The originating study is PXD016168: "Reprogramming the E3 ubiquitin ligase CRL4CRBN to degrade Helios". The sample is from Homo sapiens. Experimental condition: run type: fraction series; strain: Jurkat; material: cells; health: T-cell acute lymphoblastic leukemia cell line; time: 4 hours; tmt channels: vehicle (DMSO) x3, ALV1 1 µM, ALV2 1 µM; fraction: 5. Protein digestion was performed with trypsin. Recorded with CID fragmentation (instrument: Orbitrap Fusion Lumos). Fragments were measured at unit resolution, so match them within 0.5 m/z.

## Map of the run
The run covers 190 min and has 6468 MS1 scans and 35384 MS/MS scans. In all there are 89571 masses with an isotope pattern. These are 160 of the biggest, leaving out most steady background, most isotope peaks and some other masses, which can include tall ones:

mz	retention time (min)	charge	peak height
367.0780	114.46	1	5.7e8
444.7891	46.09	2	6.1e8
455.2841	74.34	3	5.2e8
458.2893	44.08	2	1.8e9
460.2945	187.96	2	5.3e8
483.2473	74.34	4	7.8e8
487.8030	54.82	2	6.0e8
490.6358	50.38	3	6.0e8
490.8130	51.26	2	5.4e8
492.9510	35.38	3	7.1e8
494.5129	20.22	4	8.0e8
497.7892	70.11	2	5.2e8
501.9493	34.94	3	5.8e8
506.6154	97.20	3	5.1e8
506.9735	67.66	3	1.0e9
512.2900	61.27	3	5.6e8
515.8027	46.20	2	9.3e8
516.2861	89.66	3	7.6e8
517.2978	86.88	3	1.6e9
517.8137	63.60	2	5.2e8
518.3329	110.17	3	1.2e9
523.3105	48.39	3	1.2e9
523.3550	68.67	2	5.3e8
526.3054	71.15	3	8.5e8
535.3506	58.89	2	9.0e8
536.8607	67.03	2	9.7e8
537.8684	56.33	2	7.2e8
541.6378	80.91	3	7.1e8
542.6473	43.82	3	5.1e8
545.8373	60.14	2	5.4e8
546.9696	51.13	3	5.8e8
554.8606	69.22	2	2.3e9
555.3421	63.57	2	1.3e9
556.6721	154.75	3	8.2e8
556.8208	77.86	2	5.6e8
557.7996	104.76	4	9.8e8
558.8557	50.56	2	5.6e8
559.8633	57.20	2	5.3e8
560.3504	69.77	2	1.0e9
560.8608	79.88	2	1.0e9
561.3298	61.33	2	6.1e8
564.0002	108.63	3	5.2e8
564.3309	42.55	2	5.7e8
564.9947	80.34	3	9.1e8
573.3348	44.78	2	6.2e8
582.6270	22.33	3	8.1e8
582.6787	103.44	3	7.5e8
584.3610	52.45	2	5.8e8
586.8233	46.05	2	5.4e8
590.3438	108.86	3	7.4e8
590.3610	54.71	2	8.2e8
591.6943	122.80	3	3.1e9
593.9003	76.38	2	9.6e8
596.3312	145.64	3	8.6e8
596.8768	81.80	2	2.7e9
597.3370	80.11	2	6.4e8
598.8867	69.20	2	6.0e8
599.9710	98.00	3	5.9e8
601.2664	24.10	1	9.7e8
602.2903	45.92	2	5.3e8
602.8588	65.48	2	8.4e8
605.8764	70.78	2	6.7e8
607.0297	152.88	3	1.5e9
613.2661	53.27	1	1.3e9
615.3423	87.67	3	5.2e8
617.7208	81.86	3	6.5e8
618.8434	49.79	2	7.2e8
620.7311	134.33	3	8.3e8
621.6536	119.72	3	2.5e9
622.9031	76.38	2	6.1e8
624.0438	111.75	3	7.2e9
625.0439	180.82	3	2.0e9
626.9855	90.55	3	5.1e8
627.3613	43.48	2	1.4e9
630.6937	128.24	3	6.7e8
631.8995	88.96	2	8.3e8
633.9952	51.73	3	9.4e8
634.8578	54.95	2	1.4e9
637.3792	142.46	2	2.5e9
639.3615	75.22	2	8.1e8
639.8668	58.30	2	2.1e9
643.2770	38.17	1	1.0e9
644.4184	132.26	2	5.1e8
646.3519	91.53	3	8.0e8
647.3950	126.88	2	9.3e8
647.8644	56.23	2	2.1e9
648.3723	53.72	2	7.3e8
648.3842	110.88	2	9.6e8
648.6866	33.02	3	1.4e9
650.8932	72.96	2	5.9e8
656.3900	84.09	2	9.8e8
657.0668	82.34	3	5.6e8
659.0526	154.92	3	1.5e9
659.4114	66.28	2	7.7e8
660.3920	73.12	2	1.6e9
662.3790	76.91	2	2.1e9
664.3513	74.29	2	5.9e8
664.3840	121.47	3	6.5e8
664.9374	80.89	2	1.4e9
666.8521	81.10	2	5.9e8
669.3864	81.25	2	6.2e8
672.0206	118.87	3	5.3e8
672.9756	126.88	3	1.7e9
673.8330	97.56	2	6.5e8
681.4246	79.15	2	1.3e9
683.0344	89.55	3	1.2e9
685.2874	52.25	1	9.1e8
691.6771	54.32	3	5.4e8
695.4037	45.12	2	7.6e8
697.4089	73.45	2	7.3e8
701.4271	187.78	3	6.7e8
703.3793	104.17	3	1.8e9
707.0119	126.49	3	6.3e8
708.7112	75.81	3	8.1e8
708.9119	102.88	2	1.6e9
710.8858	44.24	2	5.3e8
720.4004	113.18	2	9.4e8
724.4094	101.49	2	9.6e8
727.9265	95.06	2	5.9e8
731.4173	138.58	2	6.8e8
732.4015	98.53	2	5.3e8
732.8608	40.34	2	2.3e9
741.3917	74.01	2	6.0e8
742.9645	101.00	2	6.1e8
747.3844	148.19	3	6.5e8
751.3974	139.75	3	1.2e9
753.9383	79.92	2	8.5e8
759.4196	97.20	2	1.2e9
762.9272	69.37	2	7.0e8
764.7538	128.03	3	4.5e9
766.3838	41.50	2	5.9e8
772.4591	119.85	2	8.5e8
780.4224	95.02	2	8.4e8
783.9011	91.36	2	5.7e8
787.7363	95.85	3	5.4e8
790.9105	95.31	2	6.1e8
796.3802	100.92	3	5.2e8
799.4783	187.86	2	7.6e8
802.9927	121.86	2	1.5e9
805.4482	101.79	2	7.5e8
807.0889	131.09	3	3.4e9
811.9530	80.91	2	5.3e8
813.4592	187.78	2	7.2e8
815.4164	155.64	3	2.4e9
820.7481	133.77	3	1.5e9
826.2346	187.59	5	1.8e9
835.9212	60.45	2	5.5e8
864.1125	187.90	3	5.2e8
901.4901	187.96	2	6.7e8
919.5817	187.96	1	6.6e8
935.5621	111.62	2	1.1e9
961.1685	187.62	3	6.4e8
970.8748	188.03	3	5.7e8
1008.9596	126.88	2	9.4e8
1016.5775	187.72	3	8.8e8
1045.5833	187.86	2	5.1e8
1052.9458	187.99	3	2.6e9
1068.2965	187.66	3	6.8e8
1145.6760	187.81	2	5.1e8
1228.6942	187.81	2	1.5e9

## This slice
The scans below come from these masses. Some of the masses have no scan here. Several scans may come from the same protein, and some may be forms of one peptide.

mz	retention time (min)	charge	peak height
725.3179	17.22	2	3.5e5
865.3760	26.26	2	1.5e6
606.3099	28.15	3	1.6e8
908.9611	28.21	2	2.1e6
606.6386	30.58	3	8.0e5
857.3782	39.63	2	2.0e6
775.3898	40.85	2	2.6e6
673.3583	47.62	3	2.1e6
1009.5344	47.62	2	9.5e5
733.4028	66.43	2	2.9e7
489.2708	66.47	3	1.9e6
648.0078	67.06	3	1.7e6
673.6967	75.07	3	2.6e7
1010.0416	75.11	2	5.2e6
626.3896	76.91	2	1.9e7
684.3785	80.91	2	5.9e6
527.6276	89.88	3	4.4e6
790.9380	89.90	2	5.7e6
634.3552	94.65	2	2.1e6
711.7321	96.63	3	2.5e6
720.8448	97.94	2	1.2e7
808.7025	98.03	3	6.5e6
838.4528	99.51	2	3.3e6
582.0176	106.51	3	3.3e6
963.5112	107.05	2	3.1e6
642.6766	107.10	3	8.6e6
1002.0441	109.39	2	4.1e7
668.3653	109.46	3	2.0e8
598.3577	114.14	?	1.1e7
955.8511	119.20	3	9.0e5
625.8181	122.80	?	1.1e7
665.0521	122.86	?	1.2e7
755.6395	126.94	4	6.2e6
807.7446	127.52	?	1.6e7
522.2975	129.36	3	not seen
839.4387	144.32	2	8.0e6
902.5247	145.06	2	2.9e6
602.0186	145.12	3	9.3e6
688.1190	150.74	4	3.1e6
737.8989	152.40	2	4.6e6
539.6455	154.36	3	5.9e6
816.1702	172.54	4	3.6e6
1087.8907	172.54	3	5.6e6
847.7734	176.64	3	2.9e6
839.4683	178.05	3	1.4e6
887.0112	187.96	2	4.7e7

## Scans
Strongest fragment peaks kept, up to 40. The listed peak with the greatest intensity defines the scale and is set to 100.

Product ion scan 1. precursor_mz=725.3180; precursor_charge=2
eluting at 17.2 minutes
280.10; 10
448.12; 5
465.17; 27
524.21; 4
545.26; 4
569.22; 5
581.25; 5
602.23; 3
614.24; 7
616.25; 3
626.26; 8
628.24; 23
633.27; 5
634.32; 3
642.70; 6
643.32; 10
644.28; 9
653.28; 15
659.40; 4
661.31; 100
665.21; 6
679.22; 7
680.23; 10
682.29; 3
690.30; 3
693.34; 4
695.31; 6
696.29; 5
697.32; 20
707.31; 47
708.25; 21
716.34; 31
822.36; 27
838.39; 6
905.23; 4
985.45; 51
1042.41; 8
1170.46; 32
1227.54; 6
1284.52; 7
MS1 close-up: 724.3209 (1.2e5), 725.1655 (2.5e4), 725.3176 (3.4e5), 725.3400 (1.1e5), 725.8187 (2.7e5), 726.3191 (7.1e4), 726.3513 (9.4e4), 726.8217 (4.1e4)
Assigned peaks: 280.10 is y3 +GGM(ox), 465.17 is y5 +GQ, 628.24 is y6 +Y, 905.23 is y9 +GGY, 545.26 is b5, 602.23 is b6 +G, 659.40 is b7 +G, 822.36 is b8 +Y, 985.45 is b9 +Y, 1042.41 is b10 +G, 1170.46 is b11 +Q, 1227.54 is b12 +G, 1284.52 is b13 +G, 448.12 is y5-NH3, 716.34 is prec-H2O^2
Candidate: (tmt)-GGGGSGGYYGQGGM(ox) (0.99)

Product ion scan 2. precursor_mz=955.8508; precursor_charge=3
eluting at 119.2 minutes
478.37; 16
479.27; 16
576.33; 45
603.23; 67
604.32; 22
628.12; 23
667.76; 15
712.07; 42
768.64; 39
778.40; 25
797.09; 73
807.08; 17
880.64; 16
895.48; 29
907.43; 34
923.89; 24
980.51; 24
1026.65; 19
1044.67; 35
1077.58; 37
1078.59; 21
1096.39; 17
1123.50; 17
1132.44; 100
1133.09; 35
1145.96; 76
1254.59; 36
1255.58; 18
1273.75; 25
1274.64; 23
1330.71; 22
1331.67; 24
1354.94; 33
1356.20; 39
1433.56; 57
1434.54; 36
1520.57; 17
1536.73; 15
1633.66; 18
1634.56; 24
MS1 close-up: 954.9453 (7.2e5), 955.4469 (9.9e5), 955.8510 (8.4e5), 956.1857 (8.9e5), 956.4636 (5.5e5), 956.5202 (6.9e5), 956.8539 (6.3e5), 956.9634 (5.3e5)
Assigned peaks: 576.33 is y3 +LSK(tmt), 778.40 is y5 +SD, 907.43 is y6 +E, 1077.58 is y8 +GL, 1273.75 is y10 +PV, 1330.71 is y11 +G, 1096.39 is y20^2, 1132.44 is y21^2 +A, 603.23 is b3 +(tmt)-EED, 1254.59 is b10, 628.12 is b10^2, 712.07 is b12^2 +PA, 768.64 is b13^2 +L, 797.09 is b14^2 +G, 923.89 is b17^2 +PVG, 980.51 is b18^2 +L, 1044.67 is b19^2 +E, 1145.96 is b21^2 +SD, 604.32 is b3 M+1, 1078.59 is y8 M+1, 1255.58 is b10 M+1, 1274.64 is y10 M+1
Candidate: (tmt)-EEDARPNAAAPALGPVGLESDLSK(tmt) (0.90)

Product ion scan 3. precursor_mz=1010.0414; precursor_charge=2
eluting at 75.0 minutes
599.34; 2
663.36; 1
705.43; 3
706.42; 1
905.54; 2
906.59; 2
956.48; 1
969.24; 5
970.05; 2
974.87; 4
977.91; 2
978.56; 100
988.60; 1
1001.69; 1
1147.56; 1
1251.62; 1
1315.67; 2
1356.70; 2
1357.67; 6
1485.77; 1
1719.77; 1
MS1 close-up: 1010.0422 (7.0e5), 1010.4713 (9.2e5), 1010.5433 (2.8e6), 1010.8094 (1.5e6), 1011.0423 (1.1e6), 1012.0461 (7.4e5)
Assigned peaks: 705.43 is y7, 1356.70 is y13, 663.36 is b4, 706.42 is y7 M+1
Candidate: (tmt)-ASM(ox)QPIQIAEGTGITTR (0.90)

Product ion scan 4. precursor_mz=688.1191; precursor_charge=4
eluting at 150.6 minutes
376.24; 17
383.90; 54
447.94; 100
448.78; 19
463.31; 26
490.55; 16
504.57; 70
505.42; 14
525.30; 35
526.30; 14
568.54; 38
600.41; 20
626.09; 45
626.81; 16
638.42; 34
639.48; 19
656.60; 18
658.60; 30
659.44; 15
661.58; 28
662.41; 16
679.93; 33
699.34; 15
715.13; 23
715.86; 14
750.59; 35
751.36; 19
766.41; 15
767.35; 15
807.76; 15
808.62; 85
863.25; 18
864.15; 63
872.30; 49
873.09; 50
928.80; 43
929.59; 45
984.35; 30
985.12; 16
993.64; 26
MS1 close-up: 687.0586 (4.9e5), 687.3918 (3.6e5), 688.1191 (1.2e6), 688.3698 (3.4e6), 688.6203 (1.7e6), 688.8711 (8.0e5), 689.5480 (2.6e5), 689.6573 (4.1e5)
Assigned peaks: 376.24 is y1 +K(tmt), 463.31 is y2 +S, 600.41 is y3 +H, 658.60 is y9^2, 715.13 is y10^2 +L, 750.59 is y11^2 +A, 807.76 is y12^2 +D, 872.30 is y13^2 +Q, 928.80 is y14^2 +L, 525.30 is b3 +(tmt)-ASH, 638.42 is b4 +L, 766.41 is b5 +Q, 383.90 is b5^2, 447.94 is b6^2 +Q, 504.57 is b7^2 +L, 568.54 is b8^2 +Q, 626.09 is b9^2 +D, 661.58 is b10^2 +A, 526.30 is b3 M+1
Candidate: (tmt)-ASHLQQLQDALNELTEEHSK(tmt) (0.99)

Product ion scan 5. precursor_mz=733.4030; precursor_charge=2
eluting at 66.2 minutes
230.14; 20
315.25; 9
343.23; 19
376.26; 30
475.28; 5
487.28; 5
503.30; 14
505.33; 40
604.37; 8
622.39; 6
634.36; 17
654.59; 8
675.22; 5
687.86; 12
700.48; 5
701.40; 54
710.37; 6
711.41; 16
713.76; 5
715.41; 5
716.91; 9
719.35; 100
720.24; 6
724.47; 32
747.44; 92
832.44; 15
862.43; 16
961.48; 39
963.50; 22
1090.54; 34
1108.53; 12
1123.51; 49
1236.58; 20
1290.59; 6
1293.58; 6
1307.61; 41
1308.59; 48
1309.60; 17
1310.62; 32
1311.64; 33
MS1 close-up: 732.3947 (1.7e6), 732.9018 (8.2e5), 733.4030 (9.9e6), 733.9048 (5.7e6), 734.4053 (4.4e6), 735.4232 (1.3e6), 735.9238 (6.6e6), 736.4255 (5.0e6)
Assigned peaks: 376.26 is y1 +K(tmt), 505.33 is y2 +E, 634.36 is y3 +E, 747.44 is y4 +L, 862.43 is y5 +D, 963.50 is y6 +T, 1123.51 is y7 +C(cam), 343.23 is b1 +(tmt)-L, 503.30 is b2 +C(cam), 604.37 is b3 +T, 719.35 is b4 +D, 832.44 is b5 +L, 961.48 is b6 +E, 1090.54 is b7 +E, 487.28 is y2-H2O, 701.40 is b4-H2O, 315.25 is a1, 475.28 is a2, 724.47 is prec-H2O^2, 720.24 is b4 M+1
Candidate: (tmt)-LC(cam)TDLEEK(tmt) (0.99)

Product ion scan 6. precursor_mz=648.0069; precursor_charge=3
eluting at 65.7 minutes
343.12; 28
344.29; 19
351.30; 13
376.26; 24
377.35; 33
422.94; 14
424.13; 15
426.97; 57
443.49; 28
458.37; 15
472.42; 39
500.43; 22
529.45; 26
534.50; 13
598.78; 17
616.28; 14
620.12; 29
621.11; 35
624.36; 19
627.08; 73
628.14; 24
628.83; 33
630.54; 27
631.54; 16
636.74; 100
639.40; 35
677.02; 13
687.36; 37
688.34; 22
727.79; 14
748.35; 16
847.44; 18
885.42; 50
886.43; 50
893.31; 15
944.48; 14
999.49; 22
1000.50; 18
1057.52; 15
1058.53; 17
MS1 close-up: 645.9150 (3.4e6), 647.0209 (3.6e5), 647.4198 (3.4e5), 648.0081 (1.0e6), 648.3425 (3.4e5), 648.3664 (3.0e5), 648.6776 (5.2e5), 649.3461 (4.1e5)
Assigned peaks: 687.36 is y7, 885.42 is y9 +PT, 443.49 is y9^2, 999.49 is y10 +N, 500.43 is y10^2, 343.12 is b1 +(tmt)-L, 472.42 is b6^2, 1057.52 is b7 +N, 677.02 is b10^2 +PTP, 688.34 is y7 M+1
Candidate: (tmt)-LPPM(ox)C(cam)VNPTPGGTISR (0.90)

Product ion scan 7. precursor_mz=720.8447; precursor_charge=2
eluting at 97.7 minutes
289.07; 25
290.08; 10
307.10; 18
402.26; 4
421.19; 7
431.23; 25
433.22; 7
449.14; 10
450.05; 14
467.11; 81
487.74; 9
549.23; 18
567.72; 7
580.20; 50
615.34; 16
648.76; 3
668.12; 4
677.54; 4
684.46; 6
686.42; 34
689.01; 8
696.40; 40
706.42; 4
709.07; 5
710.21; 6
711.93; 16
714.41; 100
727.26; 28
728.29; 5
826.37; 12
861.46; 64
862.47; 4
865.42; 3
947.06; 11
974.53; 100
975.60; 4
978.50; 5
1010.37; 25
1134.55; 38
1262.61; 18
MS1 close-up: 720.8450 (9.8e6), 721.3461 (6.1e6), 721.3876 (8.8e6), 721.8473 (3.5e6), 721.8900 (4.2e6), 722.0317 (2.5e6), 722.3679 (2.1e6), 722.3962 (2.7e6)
Assigned peaks: 307.10 is y2 +QC(cam), 467.11 is y3 +C(cam), 580.20 is y4 +L, 727.26 is y5 +F, 826.37 is y6 +V, 1010.37 is y8 +PS, 431.23 is b2 +(tmt)-SN, 615.34 is b4 +PS, 714.41 is b5 +V, 861.46 is b6 +F, 974.53 is b7 +L, 1134.55 is b8 +C(cam), 1262.61 is b9 +Q, 289.07 is y2-H2O, 449.14 is y3-H2O, 450.05 is y3-NH3, 710.21 is y5-NH3, 696.40 is b5-H2O, 686.42 is a5, 711.93 is prec-H2O^2, 728.29 is y5 M+1, 862.47 is b6 M+1, 975.60 is b7 M+1
Candidate: (tmt)-SNPSVFLC(cam)QC(cam) (0.99)

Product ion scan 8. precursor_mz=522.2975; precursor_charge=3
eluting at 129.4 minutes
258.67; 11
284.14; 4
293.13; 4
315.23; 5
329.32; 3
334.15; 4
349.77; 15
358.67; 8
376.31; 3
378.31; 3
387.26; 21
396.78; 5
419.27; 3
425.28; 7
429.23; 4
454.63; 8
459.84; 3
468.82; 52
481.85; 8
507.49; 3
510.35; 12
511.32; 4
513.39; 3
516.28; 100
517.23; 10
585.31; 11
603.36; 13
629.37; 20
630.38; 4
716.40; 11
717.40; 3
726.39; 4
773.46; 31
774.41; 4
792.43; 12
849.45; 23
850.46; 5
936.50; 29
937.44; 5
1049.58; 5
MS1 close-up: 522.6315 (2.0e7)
Assigned peaks: 419.27 is y3 +LMR, 629.37 is y5 +IP, 315.23 is y5^2, 792.43 is y6 +Y, 396.78 is y6^2, 849.45 is y7 +G, 425.28 is y7^2, 481.85 is y8^2 +L, 429.23 is b2 +(tmt)-AQ, 603.36 is b4 +SS, 716.40 is b5 +L, 358.67 is b5^2, 773.46 is b6 +G, 387.26 is b6^2, 936.50 is b7 +Y, 468.82 is b7^2, 585.31 is b4-H2O, 378.31 is b6-H2O^2, 459.84 is b7-H2O^2, 258.67 is y4^2 or b3^2, 516.28 is y4 or b3, 717.40 is b5 M+1, 774.41 is b6 M+1, 850.46 is y7 M+1, 937.44 is b7 M+1
Candidate: (tmt)-AQSSLGYIPLMR (0.99)

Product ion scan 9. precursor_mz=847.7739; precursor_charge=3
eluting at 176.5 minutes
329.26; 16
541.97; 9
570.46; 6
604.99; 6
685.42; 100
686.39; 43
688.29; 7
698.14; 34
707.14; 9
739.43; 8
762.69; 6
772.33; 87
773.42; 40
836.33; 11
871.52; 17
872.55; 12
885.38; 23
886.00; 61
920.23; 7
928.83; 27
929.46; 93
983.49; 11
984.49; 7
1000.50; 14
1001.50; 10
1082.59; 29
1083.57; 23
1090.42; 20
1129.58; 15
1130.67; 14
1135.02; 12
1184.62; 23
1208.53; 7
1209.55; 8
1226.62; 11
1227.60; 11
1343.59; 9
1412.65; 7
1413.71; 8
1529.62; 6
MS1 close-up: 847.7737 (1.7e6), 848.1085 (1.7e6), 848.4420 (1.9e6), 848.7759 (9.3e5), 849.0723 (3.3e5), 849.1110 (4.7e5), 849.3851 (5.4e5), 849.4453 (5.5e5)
Assigned peaks: 685.42 is y7, 772.33 is y8 +S, 871.52 is y9 +V, 1000.50 is y10 +E, 1129.58 is y11 +E, 329.26 is b1 +(tmt)-V, 739.43 is b5, 983.49 is b7 +DE, 1082.59 is b8 +V, 541.97 is b8^2, 1226.62 is b10 +GS, 1412.65 is b11 +W, 707.14 is b11^2, 885.38 is b14^2 +EEV, 929.46 is b15^2 +S, 1135.02 is b20^2, 1208.53 is b10-H2O, 1209.55 is b10-NH3, 698.14 is b11-H2O^2, 920.23 is b15-H2O^2, 686.39 is y7 M+1, 773.42 is y8 M+1, 872.55 is y9 M+1, 984.49 is b7 M+1, 1001.50 is y10 M+1, 1083.57 is b8 M+1
Candidate: (tmt)-VPAELDEVGSWEEVSPATAAVR (0.90)

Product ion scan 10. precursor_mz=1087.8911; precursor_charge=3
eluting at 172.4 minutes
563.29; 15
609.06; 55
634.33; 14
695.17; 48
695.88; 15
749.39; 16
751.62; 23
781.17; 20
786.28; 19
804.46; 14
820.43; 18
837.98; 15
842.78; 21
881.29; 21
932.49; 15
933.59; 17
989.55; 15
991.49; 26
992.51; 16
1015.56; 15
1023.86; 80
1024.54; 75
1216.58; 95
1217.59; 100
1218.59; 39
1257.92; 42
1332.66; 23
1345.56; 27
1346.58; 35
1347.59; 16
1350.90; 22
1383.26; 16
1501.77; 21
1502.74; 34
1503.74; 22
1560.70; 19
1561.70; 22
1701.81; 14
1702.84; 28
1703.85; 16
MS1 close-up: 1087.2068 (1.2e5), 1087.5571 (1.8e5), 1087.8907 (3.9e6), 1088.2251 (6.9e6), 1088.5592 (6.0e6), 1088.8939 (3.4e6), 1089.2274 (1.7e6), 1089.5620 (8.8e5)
Assigned peaks: 563.29 is y5, 634.33 is y6 +A, 749.39 is y7 +D, 820.43 is y8 +A, 991.49 is y10 +GN, 1216.58 is y12 +PQ, 609.06 is y12^2, 1345.56 is y13 +E, 1560.70 is y15 +SQ, 781.17 is y15^2, 881.29 is y17^2 +SL, 804.46 is b5, 932.49 is b6 +Q, 989.55 is b7 +G, 1501.77 is b12, 751.62 is b12^2, 1701.81 is b14 +SL, 1023.86 is b17^2 +SQE, 992.51 is y10 M+1, 1561.70 is y15 M+1
Candidate: (tmt)-LSVFQQGVDQGLSLSQEPQGNADASSLTR (0.90)

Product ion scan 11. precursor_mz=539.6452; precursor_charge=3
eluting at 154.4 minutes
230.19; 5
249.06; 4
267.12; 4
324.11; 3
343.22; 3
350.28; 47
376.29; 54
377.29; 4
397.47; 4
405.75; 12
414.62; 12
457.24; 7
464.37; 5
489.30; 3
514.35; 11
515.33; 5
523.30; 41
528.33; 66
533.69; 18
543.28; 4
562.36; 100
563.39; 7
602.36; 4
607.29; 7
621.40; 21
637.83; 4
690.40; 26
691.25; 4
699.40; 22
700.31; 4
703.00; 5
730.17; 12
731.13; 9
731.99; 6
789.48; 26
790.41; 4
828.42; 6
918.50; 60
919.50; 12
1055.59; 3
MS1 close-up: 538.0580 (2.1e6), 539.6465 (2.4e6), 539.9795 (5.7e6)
Assigned peaks: 376.29 is y1 +K(tmt), 562.36 is y2 +W, 699.40 is y3 +H, 350.28 is y3^2, 828.42 is y4 +E, 414.62 is y4^2, 464.37 is y5^2 +V, 602.36 is y7^2 +Q(deam)F, 637.83 is y8^2 +A, 343.22 is b1 +(tmt)-L, 543.28 is b3 +AQ(deam), 690.40 is b4 +F, 789.48 is b5 +V, 918.50 is b6 +E, 1055.59 is b7 +H, 528.33 is b7^2, 621.40 is b8^2 +W, 405.75 is y4-H2O^2, 533.69 is prec-H2O^3, 377.29 is y1 M+1, 563.39 is y2 M+1, 691.25 is b4 M+1, 700.31 is y3 M+1, 790.41 is b5 M+1, 919.50 is b6 M+1
Candidate: (tmt)-LAQ(deam)FVEHWK(tmt) (0.98)

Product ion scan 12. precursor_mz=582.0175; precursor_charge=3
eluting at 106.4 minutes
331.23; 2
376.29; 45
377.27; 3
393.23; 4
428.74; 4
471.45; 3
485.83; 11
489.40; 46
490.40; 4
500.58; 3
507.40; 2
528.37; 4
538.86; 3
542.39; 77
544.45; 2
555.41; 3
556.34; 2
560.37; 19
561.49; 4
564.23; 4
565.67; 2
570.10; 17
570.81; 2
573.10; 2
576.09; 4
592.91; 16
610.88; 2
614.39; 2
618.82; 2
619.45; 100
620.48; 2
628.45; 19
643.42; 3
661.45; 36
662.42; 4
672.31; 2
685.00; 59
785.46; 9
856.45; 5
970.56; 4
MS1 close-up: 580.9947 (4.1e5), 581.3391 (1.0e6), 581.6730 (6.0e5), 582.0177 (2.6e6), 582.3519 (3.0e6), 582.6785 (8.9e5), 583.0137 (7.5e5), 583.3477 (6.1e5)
Assigned peaks: 376.29 is y1 +K(tmt), 489.40 is y2 +L, 560.37 is y3 +A, 661.45 is y4 +T, 672.31 is b4, 785.46 is b5 +I, 856.45 is b6 +A, 428.74 is b6^2, 970.56 is b7 +N, 485.83 is b7^2, 592.91 is b9^2 +IT, 628.45 is b10^2 +A, 685.00 is b11^2 +L, 643.42 is y4-H2O, 619.45 is b10-H2O^2, 542.39 is b8^2 or y3-H2O, 576.09 is prec-H2O^3, 377.27 is y1 M+1, 490.40 is y2 M+1, 561.49 is y3 M+1, 662.42 is y4 M+1
Candidate: (tmt)-QQEGIANITALK(tmt) (0.99)

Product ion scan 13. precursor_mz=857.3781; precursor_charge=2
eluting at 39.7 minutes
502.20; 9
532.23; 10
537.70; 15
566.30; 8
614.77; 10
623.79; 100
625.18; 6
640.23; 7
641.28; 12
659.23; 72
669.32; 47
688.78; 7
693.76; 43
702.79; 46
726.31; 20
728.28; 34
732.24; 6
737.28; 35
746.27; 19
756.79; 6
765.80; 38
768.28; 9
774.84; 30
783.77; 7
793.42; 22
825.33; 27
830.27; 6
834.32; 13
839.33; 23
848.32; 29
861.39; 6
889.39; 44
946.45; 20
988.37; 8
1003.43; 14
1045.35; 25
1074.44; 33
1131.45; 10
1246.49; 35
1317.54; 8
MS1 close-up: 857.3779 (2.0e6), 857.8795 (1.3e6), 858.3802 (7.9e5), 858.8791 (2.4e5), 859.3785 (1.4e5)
Assigned peaks: 640.23 is y7, 768.28 is y9 +GA, 825.33 is y10 +G, 988.37 is y11 +Y, 1045.35 is y12 +G, 532.23 is b4, 669.32 is b5 +H, 726.31 is b6 +G, 889.39 is b7 +Y, 946.45 is b8 +G, 1003.43 is b9 +G, 502.20 is b9^2, 1074.44 is b10 +A, 537.70 is b10^2, 1131.45 is b11 +G, 1246.49 is b12 +D, 623.79 is b12^2, 1317.54 is b13 +A, 659.23 is b13^2, 702.79 is b14^2 +S, 746.27 is b15^2 +S, 774.84 is b16^2 +G, 641.28 is a5, 861.39 is a7, 848.32 is prec-H2O^2
Candidate: (tmt)-GMGGHGYGGAGDASSGF (0.99)

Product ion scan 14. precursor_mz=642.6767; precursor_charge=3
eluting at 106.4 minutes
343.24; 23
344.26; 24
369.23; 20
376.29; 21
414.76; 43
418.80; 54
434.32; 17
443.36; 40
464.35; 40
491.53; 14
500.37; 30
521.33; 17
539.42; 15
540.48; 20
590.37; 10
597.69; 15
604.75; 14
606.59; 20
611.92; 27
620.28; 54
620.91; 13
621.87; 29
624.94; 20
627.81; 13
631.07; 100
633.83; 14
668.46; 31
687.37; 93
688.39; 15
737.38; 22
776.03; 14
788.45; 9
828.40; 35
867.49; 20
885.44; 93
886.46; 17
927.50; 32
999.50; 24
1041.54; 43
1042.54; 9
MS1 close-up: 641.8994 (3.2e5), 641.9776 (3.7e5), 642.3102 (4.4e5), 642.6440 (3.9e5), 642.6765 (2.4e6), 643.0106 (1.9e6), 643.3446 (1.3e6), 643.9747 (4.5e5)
Against scan 6, the neutral mass is about 15.99 Da lighter. Shared peaks include that scan's b1, y7, y9, y9^2, y10 and y10^2. Shifted by that mass, divided by the ion's charge: scan 6's b6^2 to 464.35, b7 to 1041.54.
Assigned peaks: 590.37 is y6, 687.37 is y7 +P, 344.26 is y7^2, 788.45 is y8 +T, 885.44 is y9 +P, 443.36 is y9^2, 999.50 is y10 +N, 500.37 is y10^2, 343.24 is b1 +(tmt)-L, 668.46 is b4 +PPM, 828.40 is b5 +C(cam), 927.50 is b6 +V, 464.35 is b6^2, 1041.54 is b7 +N, 620.28 is b9^2 +PT, 434.32 is y9-H2O^2, 867.49 is b15-H2O^2 or y9-H2O, 688.39 is y7 M+1, 886.46 is y9 M+1, 1042.54 is b7 M+1
Candidate: (tmt)-LPPMC(cam)VNPTPGGTISR (0.99)

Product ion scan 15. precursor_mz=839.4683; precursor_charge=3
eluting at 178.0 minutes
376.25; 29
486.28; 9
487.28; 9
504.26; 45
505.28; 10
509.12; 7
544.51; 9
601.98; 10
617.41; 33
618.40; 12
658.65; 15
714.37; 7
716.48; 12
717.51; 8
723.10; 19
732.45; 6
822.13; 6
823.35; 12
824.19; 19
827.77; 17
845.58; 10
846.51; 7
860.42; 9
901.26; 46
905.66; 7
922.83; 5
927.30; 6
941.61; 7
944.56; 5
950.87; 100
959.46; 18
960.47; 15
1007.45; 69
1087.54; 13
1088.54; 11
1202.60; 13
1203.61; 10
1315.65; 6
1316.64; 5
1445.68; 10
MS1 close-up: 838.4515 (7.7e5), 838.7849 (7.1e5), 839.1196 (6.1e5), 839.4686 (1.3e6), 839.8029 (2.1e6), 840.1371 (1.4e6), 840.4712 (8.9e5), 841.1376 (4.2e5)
Assigned peaks: 376.25 is y1 +K(tmt), 504.26 is y2 +Q, 617.41 is y3 +L, 716.48 is y4 +V, 845.58 is y5 +E, 944.56 is y6 +V, 860.42 is b6, 959.46 is b7 +V, 1087.54 is b9 +GA, 544.51 is b9^2, 1202.60 is b10 +D, 601.98 is b10^2, 1315.65 is b11 +L, 658.65 is b11^2, 723.10 is b12^2 +E, 901.26 is b15^2 +QVE, 950.87 is b16^2 +V, 1007.45 is b17^2 +L, 486.28 is y2-H2O, 505.28 is y2 M+1, 618.40 is y3 M+1, 1088.54 is b9 M+1, 1203.61 is b10 M+1, 1316.64 is b11 M+1
Candidate: (tmt)-ALTSEEVGADLEQVEVLQK(tmt) (0.99)

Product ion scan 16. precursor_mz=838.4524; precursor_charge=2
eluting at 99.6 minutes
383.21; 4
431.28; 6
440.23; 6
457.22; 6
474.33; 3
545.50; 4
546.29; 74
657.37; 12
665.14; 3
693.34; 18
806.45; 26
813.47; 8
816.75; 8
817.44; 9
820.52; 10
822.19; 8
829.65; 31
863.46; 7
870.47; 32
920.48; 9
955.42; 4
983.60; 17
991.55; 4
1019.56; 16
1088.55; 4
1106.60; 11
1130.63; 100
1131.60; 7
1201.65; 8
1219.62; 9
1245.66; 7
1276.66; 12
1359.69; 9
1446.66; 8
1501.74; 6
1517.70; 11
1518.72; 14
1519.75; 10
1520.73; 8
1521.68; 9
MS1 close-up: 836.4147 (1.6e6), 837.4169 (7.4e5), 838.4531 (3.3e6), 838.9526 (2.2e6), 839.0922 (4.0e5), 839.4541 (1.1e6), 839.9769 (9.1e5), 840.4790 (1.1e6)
Assigned peaks: 457.22 is y5, 657.37 is y7 +SL, 813.47 is y9 +GV, 870.47 is y10 +G, 983.60 is y11 +I, 1130.63 is y12 +F, 1245.66 is y13 +D, 1359.69 is y14 +N, 431.28 is b2 +(tmt)-SN, 546.29 is b3 +D, 693.34 is b4 +F, 806.45 is b5 +I, 863.46 is b6 +G, 920.48 is b7 +G, 1019.56 is b8 +V, 1106.60 is b9 +S, 1219.62 is b10 +L, 1276.66 is b11 +G, 1501.74 is b14 +PGA, 383.21 is y4-NH3, 440.23 is y5-NH3, 1088.55 is b9-H2O, 1201.65 is b10-H2O, 991.55 is a8, 829.65 is prec-H2O^2, 1131.60 is y12 M+1
Candidate: (tmt)-SNDFIGGVSLGPGAR (0.99)

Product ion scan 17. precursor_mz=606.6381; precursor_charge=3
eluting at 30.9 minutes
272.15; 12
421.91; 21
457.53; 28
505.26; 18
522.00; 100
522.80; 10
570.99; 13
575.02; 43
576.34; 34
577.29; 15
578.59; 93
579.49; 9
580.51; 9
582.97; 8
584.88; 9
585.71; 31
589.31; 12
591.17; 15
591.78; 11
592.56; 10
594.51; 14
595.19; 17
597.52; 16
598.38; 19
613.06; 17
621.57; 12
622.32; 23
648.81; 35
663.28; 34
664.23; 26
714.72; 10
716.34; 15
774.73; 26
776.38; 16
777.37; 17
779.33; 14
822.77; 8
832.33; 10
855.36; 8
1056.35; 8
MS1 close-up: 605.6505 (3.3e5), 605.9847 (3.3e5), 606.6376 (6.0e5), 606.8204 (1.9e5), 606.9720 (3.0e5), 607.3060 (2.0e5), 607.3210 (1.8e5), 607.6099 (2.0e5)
Assigned peaks: 505.26 is y4, 576.34 is y5 +A, 663.28 is y6 +S, 776.38 is y7 +L, 421.91 is b5^2, 457.53 is b6^2 +A, 522.00 is b7^2 +E, 578.59 is b8^2 +L, 622.32 is b9^2 +S, 714.72 is b11^2 +AN(deam), 779.33 is b12^2 +Q, 822.77 is b13^2 +S, 613.06 is b9-H2O^2, 648.81 is b10-H2O^2 or b10-NH3^2, 577.29 is y5 M+1
Candidate: (tmt)-HQAFEAELSAN(deam)QSR (0.65); else (tmt)-HQAFEAELSANQ(deam)SR (0.30)

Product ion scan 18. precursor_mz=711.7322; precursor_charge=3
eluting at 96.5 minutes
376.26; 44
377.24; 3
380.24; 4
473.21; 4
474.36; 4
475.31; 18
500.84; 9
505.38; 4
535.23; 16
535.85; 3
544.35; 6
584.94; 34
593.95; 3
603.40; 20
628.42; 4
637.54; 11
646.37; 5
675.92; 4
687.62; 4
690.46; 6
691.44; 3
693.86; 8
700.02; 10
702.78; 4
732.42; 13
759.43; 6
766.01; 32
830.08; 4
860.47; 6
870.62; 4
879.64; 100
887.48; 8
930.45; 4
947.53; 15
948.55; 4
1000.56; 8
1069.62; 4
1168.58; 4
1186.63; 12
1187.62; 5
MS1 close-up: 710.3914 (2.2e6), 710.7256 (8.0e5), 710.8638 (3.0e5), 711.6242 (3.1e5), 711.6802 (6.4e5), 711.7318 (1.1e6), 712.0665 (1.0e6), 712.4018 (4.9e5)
Assigned peaks: 376.26 is y1 +K(tmt), 475.31 is y2 +V, 603.40 is y3 +Q, 732.42 is y4 +E, 860.47 is y5 +Q, 947.53 is y6 +S, 646.37 is b4, 759.43 is b5 +L, 887.48 is b6 +Q, 1000.56 is b7 +L, 500.84 is b7^2, 544.35 is b8^2 +S, 1186.63 is b9 +V, 593.95 is b9^2, 637.54 is b10^2 +S, 766.01 is b12^2 +QE, 830.08 is b13^2 +Q, 879.64 is b14^2 +V, 930.45 is y6-NH3, 1069.62 is b8-H2O, 535.23 is b8-H2O^2, 1168.58 is b9-H2O, 584.94 is b9-H2O^2, 377.24 is y1 M+1, 948.55 is y6 M+1, 1187.62 is b9 M+1
Candidate: (tmt)-DETALQLSVSQEQVK(tmt) (0.99)

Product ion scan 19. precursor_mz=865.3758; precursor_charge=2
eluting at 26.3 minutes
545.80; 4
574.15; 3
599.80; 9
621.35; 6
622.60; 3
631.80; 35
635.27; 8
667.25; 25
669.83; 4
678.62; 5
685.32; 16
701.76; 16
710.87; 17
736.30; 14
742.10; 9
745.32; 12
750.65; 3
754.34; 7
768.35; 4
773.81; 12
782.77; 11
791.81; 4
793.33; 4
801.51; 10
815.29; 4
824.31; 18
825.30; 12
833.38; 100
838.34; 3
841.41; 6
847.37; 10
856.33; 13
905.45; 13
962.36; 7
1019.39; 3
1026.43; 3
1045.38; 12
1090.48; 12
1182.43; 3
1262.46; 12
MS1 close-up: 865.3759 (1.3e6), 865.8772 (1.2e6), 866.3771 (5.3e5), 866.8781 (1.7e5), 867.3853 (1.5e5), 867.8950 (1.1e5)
Relative to scan 13, this peptide measures about 16.00 Da heavier. The peaks in common include that scan's y9, y10 and y12. Moved by the same mass: scan 13's b5 to 685.32, b7 to 905.45, b8 to 962.36, b9 to 1019.39, b10 to 1090.48.
Assigned peaks: 768.35 is y9, 825.30 is y10 +G, 1045.38 is y12 +GY, 1182.43 is y13 +H, 685.32 is b5, 905.45 is b7 +GY, 962.36 is b8 +G, 1019.39 is b9 +G, 1090.48 is b10 +A, 545.80 is b10^2, 1262.46 is b12 +GD, 631.80 is b12^2, 710.87 is b14^2 +AS, 754.34 is b15^2 +S, 782.77 is b16^2 +G, 667.25 is b5-H2O, 856.33 is prec-H2O^2
Candidate: (tmt)-GM(ox)GGHGYGGAGDASSGF (0.99)

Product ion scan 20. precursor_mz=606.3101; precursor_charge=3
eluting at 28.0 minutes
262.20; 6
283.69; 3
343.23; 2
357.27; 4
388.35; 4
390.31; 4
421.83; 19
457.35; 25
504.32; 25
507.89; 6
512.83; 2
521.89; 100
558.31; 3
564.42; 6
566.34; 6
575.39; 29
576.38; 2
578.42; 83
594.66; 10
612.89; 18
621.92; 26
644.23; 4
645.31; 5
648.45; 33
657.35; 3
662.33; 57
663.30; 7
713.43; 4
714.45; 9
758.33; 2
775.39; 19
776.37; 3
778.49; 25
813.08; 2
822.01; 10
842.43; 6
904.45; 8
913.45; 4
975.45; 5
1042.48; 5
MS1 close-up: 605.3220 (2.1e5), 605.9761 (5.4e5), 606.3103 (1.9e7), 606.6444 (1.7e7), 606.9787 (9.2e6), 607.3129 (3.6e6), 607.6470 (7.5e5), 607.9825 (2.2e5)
Assigned peaks: 262.20 is y2 +SR, 390.31 is y3 +Q, 504.32 is y4 +N, 575.39 is y5 +A, 662.33 is y6 +S, 775.39 is y7 +L, 388.35 is y7^2, 904.45 is y8 +E, 975.45 is y9 +A, 566.34 is b3 +(tmt)-HQA, 283.69 is b3^2, 713.43 is b4 +F, 357.27 is b4^2, 842.43 is b5 +E, 421.83 is b5^2, 913.45 is b6 +A, 457.35 is b6^2, 1042.48 is b7 +E, 521.89 is b7^2, 578.42 is b8^2 +L, 621.92 is b9^2 +S, 657.35 is b10^2 +A, 714.45 is b11^2 +N, 778.49 is b12^2 +Q, 822.01 is b13^2 +S, 558.31 is y5-NH3, 644.23 is y6-H2O, 645.31 is y6-NH3, 758.33 is y7-NH3, 512.83 is b7-H2O^2, 612.89 is b9-H2O^2, 648.45 is b10-H2O^2, 813.08 is b13-H2O^2, 576.38 is y5 M+1, 663.30 is y6 M+1, 776.37 is y7 M+1
Candidate: (tmt)-HQAFEAELSANQSR (0.99)

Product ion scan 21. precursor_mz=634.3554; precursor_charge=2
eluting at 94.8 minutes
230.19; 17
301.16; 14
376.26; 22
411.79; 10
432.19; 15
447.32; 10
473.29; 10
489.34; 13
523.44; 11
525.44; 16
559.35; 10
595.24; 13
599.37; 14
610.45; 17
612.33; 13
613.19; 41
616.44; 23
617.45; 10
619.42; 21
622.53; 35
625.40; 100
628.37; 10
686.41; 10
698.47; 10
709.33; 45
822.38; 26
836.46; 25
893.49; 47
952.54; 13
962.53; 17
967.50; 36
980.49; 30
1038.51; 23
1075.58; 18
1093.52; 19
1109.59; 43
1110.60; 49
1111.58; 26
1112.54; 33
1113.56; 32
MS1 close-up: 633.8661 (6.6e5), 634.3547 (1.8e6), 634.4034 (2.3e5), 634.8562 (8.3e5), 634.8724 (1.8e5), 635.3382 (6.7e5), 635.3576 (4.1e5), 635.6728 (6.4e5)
Assigned peaks: 559.35 is y5, 836.46 is y7 +YN, 967.50 is y8 +M, 301.16 is b1 +(tmt)-A, 432.19 is b2 +M, 595.24 is b3 +Y, 709.33 is b4 +N, 822.38 is b5 +L, 893.49 is b6 +A, 980.49 is b7 +S, 1093.52 is b8 +L, 962.53 is b7-H2O, 1075.58 is b8-H2O, 625.40 is prec-H2O^2
Candidate: (tmt)-AMYNLASLR (0.99)

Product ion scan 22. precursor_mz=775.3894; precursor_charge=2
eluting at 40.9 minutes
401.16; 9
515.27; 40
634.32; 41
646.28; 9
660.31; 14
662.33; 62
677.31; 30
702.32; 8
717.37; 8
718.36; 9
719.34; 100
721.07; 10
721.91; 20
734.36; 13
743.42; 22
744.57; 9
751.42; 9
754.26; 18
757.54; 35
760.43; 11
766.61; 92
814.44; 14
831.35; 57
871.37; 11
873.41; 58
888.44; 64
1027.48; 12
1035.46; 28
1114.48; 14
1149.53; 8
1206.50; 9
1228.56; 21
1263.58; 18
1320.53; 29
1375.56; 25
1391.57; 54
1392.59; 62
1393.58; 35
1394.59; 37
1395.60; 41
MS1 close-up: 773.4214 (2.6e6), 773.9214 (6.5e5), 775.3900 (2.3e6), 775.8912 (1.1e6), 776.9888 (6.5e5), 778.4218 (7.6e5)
Assigned peaks: 677.31 is y6, 734.36 is y7 +G, 831.35 is y8 +P, 888.44 is y9 +G, 1035.46 is y10 +F, 1149.53 is y11 +N, 1206.50 is y12 +G, 1263.58 is y13 +G, 401.16 is b3 +(tmt)-GGG, 515.27 is b4 +N, 662.33 is b5 +F, 719.34 is b6 +G, 873.41 is b8 +PG, 1027.48 is b10 +PG, 1114.48 is b11 +S, 1228.56 is b12 +N, 1375.56 is b13 +F, 660.31 is y6-NH3, 717.37 is y7-NH3, 814.44 is y8-NH3, 871.37 is y9-NH3, 702.32 is b6-NH3, 634.32 is a5, 766.61 is prec-H2O^2
Candidate: (tmt)-GGGNFGPGPGSNFR (0.99)

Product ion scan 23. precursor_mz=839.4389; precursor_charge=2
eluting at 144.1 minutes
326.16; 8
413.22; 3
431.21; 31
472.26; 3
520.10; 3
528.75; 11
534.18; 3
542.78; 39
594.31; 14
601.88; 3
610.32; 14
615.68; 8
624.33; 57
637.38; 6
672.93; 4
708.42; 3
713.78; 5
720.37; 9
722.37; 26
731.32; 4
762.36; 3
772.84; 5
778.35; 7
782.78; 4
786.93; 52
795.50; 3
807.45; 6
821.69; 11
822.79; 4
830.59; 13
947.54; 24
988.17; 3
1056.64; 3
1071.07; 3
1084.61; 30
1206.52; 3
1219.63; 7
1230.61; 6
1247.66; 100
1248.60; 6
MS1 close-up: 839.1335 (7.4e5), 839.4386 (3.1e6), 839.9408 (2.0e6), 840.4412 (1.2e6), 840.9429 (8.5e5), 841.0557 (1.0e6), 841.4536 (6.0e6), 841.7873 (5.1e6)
Assigned peaks: 431.21 is y4, 594.31 is y5 +Y, 731.32 is y6 +H, 1206.52 is y10, 472.26 is b2 +(tmt)-IE, 720.37 is b4 +TF, 947.54 is b6 +LN, 1084.61 is b7 +H, 542.78 is b7^2, 1247.66 is b8 +Y, 624.33 is b8^2, 722.37 is b10^2 +PV, 786.93 is b11^2 +E, 413.22 is y4-H2O, 1230.61 is b8-NH3, 1056.64 is a7, 1219.63 is a8, 830.59 is prec-H2O^2, 1248.60 is b8 M+1
Candidate: (tmt)-IETFLNHYPVES (0.99)

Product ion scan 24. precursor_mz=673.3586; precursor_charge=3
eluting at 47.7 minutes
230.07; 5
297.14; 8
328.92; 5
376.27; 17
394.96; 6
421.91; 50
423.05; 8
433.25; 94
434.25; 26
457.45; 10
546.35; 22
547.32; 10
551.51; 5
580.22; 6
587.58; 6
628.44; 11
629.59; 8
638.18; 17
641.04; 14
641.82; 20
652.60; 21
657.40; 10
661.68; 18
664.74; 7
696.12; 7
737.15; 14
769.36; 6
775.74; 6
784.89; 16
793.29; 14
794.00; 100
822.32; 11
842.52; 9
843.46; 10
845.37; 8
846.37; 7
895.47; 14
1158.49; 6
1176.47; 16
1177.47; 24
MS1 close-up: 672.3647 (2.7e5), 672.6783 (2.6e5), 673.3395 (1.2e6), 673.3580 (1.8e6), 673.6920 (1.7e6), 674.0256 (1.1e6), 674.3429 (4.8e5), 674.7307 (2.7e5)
Assigned peaks: 376.27 is y1 +K(tmt), 433.25 is y2 +G, 546.35 is y3 +L, 842.52 is y6 +PAQ, 421.91 is y6^2, 457.45 is y7^2 +A, 551.51 is y9^2 +ST, 638.18 is y11^2 +SS, 696.12 is y12^2 +D, 230.07 is b3 +SAA, 1176.47 is b13, 737.15 is b16^2 +PAQ, 793.29 is b17^2 +L, 822.32 is b18^2 +G, 657.40 is y4-NH3, 1158.49 is b13-H2O, 628.44 is b14-H2O^2 or b7, 895.47 is y16^2 or y7-H2O, 434.25 is y2 M+1, 547.32 is y3 M+1
Candidate: SAAPSTLDSSSTAPAQLGK(tmt) (0.99)

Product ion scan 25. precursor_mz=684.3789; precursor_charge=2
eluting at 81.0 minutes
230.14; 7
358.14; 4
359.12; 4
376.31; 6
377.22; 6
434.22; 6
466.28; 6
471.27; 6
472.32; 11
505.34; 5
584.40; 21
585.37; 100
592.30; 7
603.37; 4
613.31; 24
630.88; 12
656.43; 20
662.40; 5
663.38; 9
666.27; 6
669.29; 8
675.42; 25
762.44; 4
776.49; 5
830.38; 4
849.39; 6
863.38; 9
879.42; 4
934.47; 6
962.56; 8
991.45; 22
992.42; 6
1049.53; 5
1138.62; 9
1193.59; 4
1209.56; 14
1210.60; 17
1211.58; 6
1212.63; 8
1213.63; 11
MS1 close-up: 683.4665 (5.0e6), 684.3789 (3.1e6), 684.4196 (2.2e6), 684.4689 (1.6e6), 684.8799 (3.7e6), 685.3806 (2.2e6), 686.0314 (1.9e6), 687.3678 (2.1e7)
Assigned peaks: 663.38 is y7, 776.49 is y8 +L, 863.38 is y9 +S, 934.47 is y10 +A, 991.45 is y11 +G, 377.22 is b1 +(tmt)-F, 434.22 is b2 +G, 505.34 is b3 +A, 592.30 is b4 +S, 762.44 is b6 +LG, 849.39 is b7 +S, 962.56 is b8 +L, 1049.53 is b9 +S, 1193.59 is b11 +SG, 675.42 is prec-H2O^2, 992.42 is y11 M+1
Candidate: (tmt)-FGASLGSLSSGR (0.99)

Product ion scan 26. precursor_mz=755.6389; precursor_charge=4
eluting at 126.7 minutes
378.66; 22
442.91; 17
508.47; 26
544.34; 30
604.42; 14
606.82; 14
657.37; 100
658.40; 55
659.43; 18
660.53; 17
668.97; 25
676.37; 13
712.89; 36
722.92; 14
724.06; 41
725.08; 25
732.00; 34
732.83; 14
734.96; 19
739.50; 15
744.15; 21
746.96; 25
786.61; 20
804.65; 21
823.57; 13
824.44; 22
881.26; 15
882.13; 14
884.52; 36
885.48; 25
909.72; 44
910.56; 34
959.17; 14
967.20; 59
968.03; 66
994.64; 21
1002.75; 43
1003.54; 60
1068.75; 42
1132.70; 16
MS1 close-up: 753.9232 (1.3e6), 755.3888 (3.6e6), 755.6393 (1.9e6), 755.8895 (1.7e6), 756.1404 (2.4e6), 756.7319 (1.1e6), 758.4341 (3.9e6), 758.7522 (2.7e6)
Assigned peaks: no assignments
Candidate: no peptide assigned

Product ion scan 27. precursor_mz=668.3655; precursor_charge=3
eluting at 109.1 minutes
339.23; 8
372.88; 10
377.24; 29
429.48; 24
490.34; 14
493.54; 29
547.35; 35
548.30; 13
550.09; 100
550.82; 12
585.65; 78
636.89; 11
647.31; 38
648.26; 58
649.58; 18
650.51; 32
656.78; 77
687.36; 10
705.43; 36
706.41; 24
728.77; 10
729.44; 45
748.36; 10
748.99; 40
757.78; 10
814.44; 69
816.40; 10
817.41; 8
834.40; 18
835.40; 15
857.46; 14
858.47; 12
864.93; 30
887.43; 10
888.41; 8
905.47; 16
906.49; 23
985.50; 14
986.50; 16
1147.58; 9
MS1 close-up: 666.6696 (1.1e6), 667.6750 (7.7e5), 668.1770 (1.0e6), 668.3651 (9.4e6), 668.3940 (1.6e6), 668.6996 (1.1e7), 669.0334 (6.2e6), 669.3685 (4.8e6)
Assigned peaks: 377.24 is y3 +TTR, 490.34 is y4 +I, 547.35 is y5 +G, 648.26 is y6 +T, 705.43 is y7 +G, 834.40 is y8 +E, 905.47 is y9 +A, 647.31 is b4, 372.88 is b5^2 +P, 857.46 is b6 +I, 985.50 is b7 +Q, 550.09 is b8^2 +I, 585.65 is b9^2 +A, 728.77 is b12^2 +EGT, 757.78 is b13^2 +G, 864.93 is b15^2 +IT, 687.36 is y7-H2O, 816.40 is y8-H2O, 887.43 is y9-H2O, 748.36 is b13-H2O^2, 548.30 is y5 M+1
Candidate: (tmt)-ASMQPIQIAEGTGITTR (0.99)

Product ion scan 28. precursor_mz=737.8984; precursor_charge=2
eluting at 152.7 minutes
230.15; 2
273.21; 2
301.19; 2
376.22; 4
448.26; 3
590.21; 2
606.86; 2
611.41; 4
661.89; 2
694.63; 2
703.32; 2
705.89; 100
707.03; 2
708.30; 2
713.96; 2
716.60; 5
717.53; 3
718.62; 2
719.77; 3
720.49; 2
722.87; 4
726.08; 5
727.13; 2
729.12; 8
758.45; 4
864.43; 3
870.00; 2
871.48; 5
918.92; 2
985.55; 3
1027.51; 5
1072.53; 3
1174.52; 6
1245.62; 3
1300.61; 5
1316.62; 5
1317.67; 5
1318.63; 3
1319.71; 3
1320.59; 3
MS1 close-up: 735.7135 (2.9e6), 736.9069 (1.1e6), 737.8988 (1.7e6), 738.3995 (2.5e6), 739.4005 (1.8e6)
Assigned peaks: 864.43 is y7, 1027.51 is y8 +Y, 1174.52 is y9 +F, 301.19 is b1 +(tmt)-A, 448.26 is b2 +F, 611.41 is b3 +Y, 758.45 is b4 +F, 871.48 is b5 +L, 985.55 is b6 +N, 1072.53 is b7 +S, 1300.61 is b9 +VE, 273.21 is a1, 729.12 is prec-H2O^2
Candidate: (tmt)-AFYFLNSVER (0.99)

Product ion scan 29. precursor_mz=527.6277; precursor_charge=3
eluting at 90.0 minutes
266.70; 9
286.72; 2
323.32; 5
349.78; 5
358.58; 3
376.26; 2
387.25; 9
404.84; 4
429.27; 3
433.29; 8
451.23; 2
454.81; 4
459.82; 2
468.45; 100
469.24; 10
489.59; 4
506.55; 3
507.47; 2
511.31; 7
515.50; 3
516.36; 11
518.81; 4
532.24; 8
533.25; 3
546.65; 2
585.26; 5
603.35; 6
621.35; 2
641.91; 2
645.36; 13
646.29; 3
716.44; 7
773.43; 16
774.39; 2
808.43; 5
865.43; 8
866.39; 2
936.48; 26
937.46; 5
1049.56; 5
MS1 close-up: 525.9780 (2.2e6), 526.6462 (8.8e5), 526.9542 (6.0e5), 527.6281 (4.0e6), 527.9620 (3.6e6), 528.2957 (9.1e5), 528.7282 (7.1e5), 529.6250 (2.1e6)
Relative to scan 8, the neutral mass is about 15.99 Da heavier. Recurring here: that scan's b2, b4, b5, b6, b6^2, b7 and b7^2. Moved by the same mass, divided by the ion's charge: that scan's y5 to 645.36, y5^2 to 323.32, y6 to 808.43, y6^2 to 404.84, y7 to 865.43.
Assigned peaks: 532.24 is y4, 266.70 is y4^2, 645.36 is y5 +I, 323.32 is y5^2, 808.43 is y6 +Y, 404.84 is y6^2, 865.43 is y7 +G, 433.29 is y7^2, 429.27 is b2 +(tmt)-AQ, 603.35 is b4 +SS, 716.44 is b5 +L, 773.43 is b6 +G, 387.25 is b6^2, 936.48 is b7 +Y, 468.45 is b7^2, 1049.56 is b8 +I, 585.26 is b4-H2O, 621.35 is b10-H2O^2, 516.36 is b3 or b8-H2O^2, 646.29 is y5 M+1, 774.39 is b6 M+1, 866.39 is y7 M+1, 937.46 is b7 M+1
Candidate: (tmt)-AQSSLGYIPLM(ox)R (0.99)

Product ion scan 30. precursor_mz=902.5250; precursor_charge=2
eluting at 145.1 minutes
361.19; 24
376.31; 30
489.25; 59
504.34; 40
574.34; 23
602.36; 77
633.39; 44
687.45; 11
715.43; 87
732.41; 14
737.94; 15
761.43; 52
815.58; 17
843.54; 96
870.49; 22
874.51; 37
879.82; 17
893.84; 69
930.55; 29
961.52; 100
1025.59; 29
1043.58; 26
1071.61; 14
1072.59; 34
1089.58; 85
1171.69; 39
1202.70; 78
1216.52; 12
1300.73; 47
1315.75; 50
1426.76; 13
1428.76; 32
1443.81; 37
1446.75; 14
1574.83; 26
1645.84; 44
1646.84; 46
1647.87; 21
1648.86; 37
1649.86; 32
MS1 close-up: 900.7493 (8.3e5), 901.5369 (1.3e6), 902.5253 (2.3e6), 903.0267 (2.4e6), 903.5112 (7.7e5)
Assigned peaks: 376.31 is y1 +K(tmt), 504.34 is y2 +Q, 633.39 is y3 +E, 761.43 is y4 +Q, 874.51 is y5 +L, 961.52 is y6 +S, 1089.58 is y7 +Q, 1202.70 is y8 +L, 1315.75 is y9 +L, 1443.81 is y10 +Q, 361.19 is b1 +(tmt)-M, 489.25 is b2 +Q, 602.36 is b3 +L, 715.43 is b4 +L, 843.54 is b5 +Q, 930.55 is b6 +S, 1043.58 is b7 +L, 1171.69 is b8 +Q, 1300.73 is b9 +E, 1428.76 is b10 +Q, 1071.61 is y7-H2O, 1072.59 is y7-NH3, 1426.76 is y10-NH3, 1025.59 is b7-H2O, 574.34 is a3, 687.45 is a4, 815.58 is a5, 893.84 is prec-H2O^2
Candidate: (tmt)-MQLLQSLQEQK(tmt) (0.99)

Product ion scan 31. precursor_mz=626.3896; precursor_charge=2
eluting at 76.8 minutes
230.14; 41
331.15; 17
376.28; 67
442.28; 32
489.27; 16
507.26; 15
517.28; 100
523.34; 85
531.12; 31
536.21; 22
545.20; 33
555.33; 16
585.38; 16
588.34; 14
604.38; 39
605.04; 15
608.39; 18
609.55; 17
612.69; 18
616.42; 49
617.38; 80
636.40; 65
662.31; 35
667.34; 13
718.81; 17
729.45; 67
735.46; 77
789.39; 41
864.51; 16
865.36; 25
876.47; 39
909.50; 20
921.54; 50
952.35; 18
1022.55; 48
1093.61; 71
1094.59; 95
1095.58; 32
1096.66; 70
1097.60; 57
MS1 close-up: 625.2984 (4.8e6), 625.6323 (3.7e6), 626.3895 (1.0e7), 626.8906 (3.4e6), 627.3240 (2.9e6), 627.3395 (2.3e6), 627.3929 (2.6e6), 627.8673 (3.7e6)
Assigned peaks: 376.28 is y1 +K(tmt), 523.34 is y2 +F, 636.40 is y3 +I, 735.46 is y4 +V, 864.51 is y5 +E, 921.54 is y6 +G, 331.15 is b1 +(tmt)-T, 517.28 is b3 +GE, 616.42 is b4 +V, 729.45 is b5 +I, 876.47 is b6 +F, 489.27 is a3, 588.34 is a4, 617.38 is prec-H2O^2
Candidate: (tmt)-TGEVIFK(tmt) (0.99)

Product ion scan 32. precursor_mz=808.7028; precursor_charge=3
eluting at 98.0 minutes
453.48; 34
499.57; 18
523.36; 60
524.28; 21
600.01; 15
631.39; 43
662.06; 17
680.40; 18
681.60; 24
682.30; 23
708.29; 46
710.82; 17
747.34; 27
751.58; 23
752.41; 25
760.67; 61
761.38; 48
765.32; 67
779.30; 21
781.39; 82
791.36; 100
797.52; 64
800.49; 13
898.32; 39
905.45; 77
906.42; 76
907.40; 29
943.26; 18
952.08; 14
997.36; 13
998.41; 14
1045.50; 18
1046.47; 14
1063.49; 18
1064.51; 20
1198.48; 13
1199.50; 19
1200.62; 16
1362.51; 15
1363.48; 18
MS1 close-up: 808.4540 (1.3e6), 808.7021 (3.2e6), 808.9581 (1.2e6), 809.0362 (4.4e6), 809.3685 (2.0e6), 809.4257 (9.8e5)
Assigned peaks: 523.36 is y5, 905.45 is y9, 453.48 is y9^2, 1063.49 is y11 +GT, 997.36 is b7, 1198.48 is b10 +SGG, 600.01 is b10^2, 681.60 is b11^2 +Y, 760.67 is b13^2 +GT, 1045.50 is y11-H2O, 662.06 is y14-H2O^2, 751.58 is b13-H2O^2, 524.28 is y5 M+1, 1046.47 is y11-H2O M+1
Candidate: (tmt)-MGMGNNYSGGYGTPDGLGGYGR(me) (0.35)

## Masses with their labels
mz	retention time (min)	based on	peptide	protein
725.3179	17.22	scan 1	(tmt)-GGGGSGGYYGQGGM(ox)	HNRNPH3
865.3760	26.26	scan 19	(tmt)-GM(ox)GGHGYGGAGDASSGF	HNRNPH3
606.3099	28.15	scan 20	(tmt)-HQAFEAELSANQSR	SPTAN1
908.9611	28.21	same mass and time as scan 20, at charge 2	(tmt)-HQAFEAELSANQSR	SPTAN1
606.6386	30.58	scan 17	(tmt)-HQAFEAELSAN(deam)QSR (site uncertain)	SPTAN1
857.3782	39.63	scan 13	(tmt)-GMGGHGYGGAGDASSGF	HNRNPH3
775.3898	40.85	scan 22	(tmt)-GGGNFGPGPGSNFR	HNRNPA2B1
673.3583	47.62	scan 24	SAAPSTLDSSSTAPAQLGK(tmt)	SRPRB
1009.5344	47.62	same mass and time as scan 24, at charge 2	SAAPSTLDSSSTAPAQLGK(tmt)	SRPRB
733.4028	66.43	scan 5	(tmt)-LC(cam)TDLEEK(tmt)	TRIP11
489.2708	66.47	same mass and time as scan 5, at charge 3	(tmt)-LC(cam)TDLEEK(tmt)	TRIP11
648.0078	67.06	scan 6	(tmt)-LPPM(ox)C(cam)VNPTPGGTISR	DHX30
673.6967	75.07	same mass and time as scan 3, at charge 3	(tmt)-ASM(ox)QPIQIAEGTGITTR	NUMA1
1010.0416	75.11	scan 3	(tmt)-ASM(ox)QPIQIAEGTGITTR	NUMA1
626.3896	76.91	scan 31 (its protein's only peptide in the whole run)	(tmt)-TGEVIFK(tmt)	BBS2 (rests on one peptide)
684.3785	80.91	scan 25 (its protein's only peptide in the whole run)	(tmt)-FGASLGSLSSGR	ACOX3 (rests on one peptide)
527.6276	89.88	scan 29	(tmt)-AQSSLGYIPLM(ox)R	PRKD2
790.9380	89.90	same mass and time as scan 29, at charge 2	(tmt)-AQSSLGYIPLM(ox)R	PRKD2
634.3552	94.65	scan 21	(tmt)-AMYNLASLR	DHX30
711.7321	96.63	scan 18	(tmt)-DETALQLSVSQEQVK(tmt)	TRIP11
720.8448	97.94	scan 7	(tmt)-SNPSVFLC(cam)QC(cam)	PSMG1
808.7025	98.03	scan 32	(tmt)-MGMGNNYSGGYGTPDGLGGYGR(me) (only a guess)	HNRNPH3, if the peptide is right
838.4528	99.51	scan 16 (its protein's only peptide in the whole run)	(tmt)-SNDFIGGVSLGPGAR	DOC2A (rests on one peptide)
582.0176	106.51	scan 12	(tmt)-QQEGIANITALK(tmt)	SPTAN1
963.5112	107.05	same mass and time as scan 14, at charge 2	(tmt)-LPPMC(cam)VNPTPGGTISR	DHX30
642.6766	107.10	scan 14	(tmt)-LPPMC(cam)VNPTPGGTISR	DHX30
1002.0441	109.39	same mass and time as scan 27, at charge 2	(tmt)-ASMQPIQIAEGTGITTR	NUMA1
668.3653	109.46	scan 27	(tmt)-ASMQPIQIAEGTGITTR	NUMA1
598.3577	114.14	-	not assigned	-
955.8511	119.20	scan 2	(tmt)-EEDARPNAAAPALGPVGLESDLSK(tmt)	ARHGAP27
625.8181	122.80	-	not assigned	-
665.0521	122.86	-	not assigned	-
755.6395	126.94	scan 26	not assigned	-
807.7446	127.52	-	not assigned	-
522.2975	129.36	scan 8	(tmt)-AQSSLGYIPLMR	PRKD2
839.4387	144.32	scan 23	(tmt)-IETFLNHYPVES	DHX30
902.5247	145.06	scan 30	(tmt)-MQLLQSLQEQK(tmt)	TRIP11
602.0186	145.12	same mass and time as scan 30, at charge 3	(tmt)-MQLLQSLQEQK(tmt)	TRIP11
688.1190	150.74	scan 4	(tmt)-ASHLQQLQDALNELTEEHSK(tmt)	NUMA1
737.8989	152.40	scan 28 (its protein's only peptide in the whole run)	(tmt)-AFYFLNSVER	ZNF669 (rests on one peptide)
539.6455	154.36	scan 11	(tmt)-LAQ(deam)FVEHWK(tmt)	SPTAN1
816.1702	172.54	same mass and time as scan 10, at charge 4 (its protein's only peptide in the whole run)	(tmt)-LSVFQQGVDQGLSLSQEPQGNADASSLTR	CENPT (rests on one peptide)
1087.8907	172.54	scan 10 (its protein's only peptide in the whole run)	(tmt)-LSVFQQGVDQGLSLSQEPQGNADASSLTR	CENPT (rests on one peptide)
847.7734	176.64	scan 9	(tmt)-VPAELDEVGSWEEVSPATAAVR	ARHGAP27
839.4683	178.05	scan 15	(tmt)-ALTSEEVGADLEQVEVLQK(tmt)	SPTAN1
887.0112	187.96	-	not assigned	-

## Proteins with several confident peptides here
- Scans 1, 13 and 19: 2 peptides of Heterogeneous nuclear ribonucleoprotein H3 (HNRNPH3, P31942). These scans cover residues 175-191 and 324-337 of its 346 residues. Scan 32 may belong here too.
- Scans 2 and 9: 2 peptides of Rho GTPase-activating protein 27 (ARHGAP27, Q6ZUM4). These scans cover residues 472-493 and 643-666 of its 889 residues.
- Scans 3, 4 and 27: 2 peptides of Nuclear mitotic apparatus protein 1 (NUMA1, Q14980). These scans cover residues 331-350 and 1968-1984 of its 2115 residues.
- Scans 5, 18 and 30: 3 peptides of Thyroid receptor-interacting protein 11 (TRIP11, Q15643). These scans cover residues 74-81, 927-937 and 1653-1667 of its 1979 residues.
- Scans 6, 14, 21 and 23: 3 peptides of ATP-dependent RNA helicase DHX30 (DHX30, Q7L2E3). These scans cover residues 26-41, 328-336 and 358-369 of its 1194 residues.
- Scans 11, 12, 15, 17 and 20: 4 peptides of Spectrin alpha chain, non-erythrocytic 1 (SPTAN1, Q13813). These scans cover residues 614-627, 1113-1131, 1845-1853 and 2029-2040 of its 2472 residues.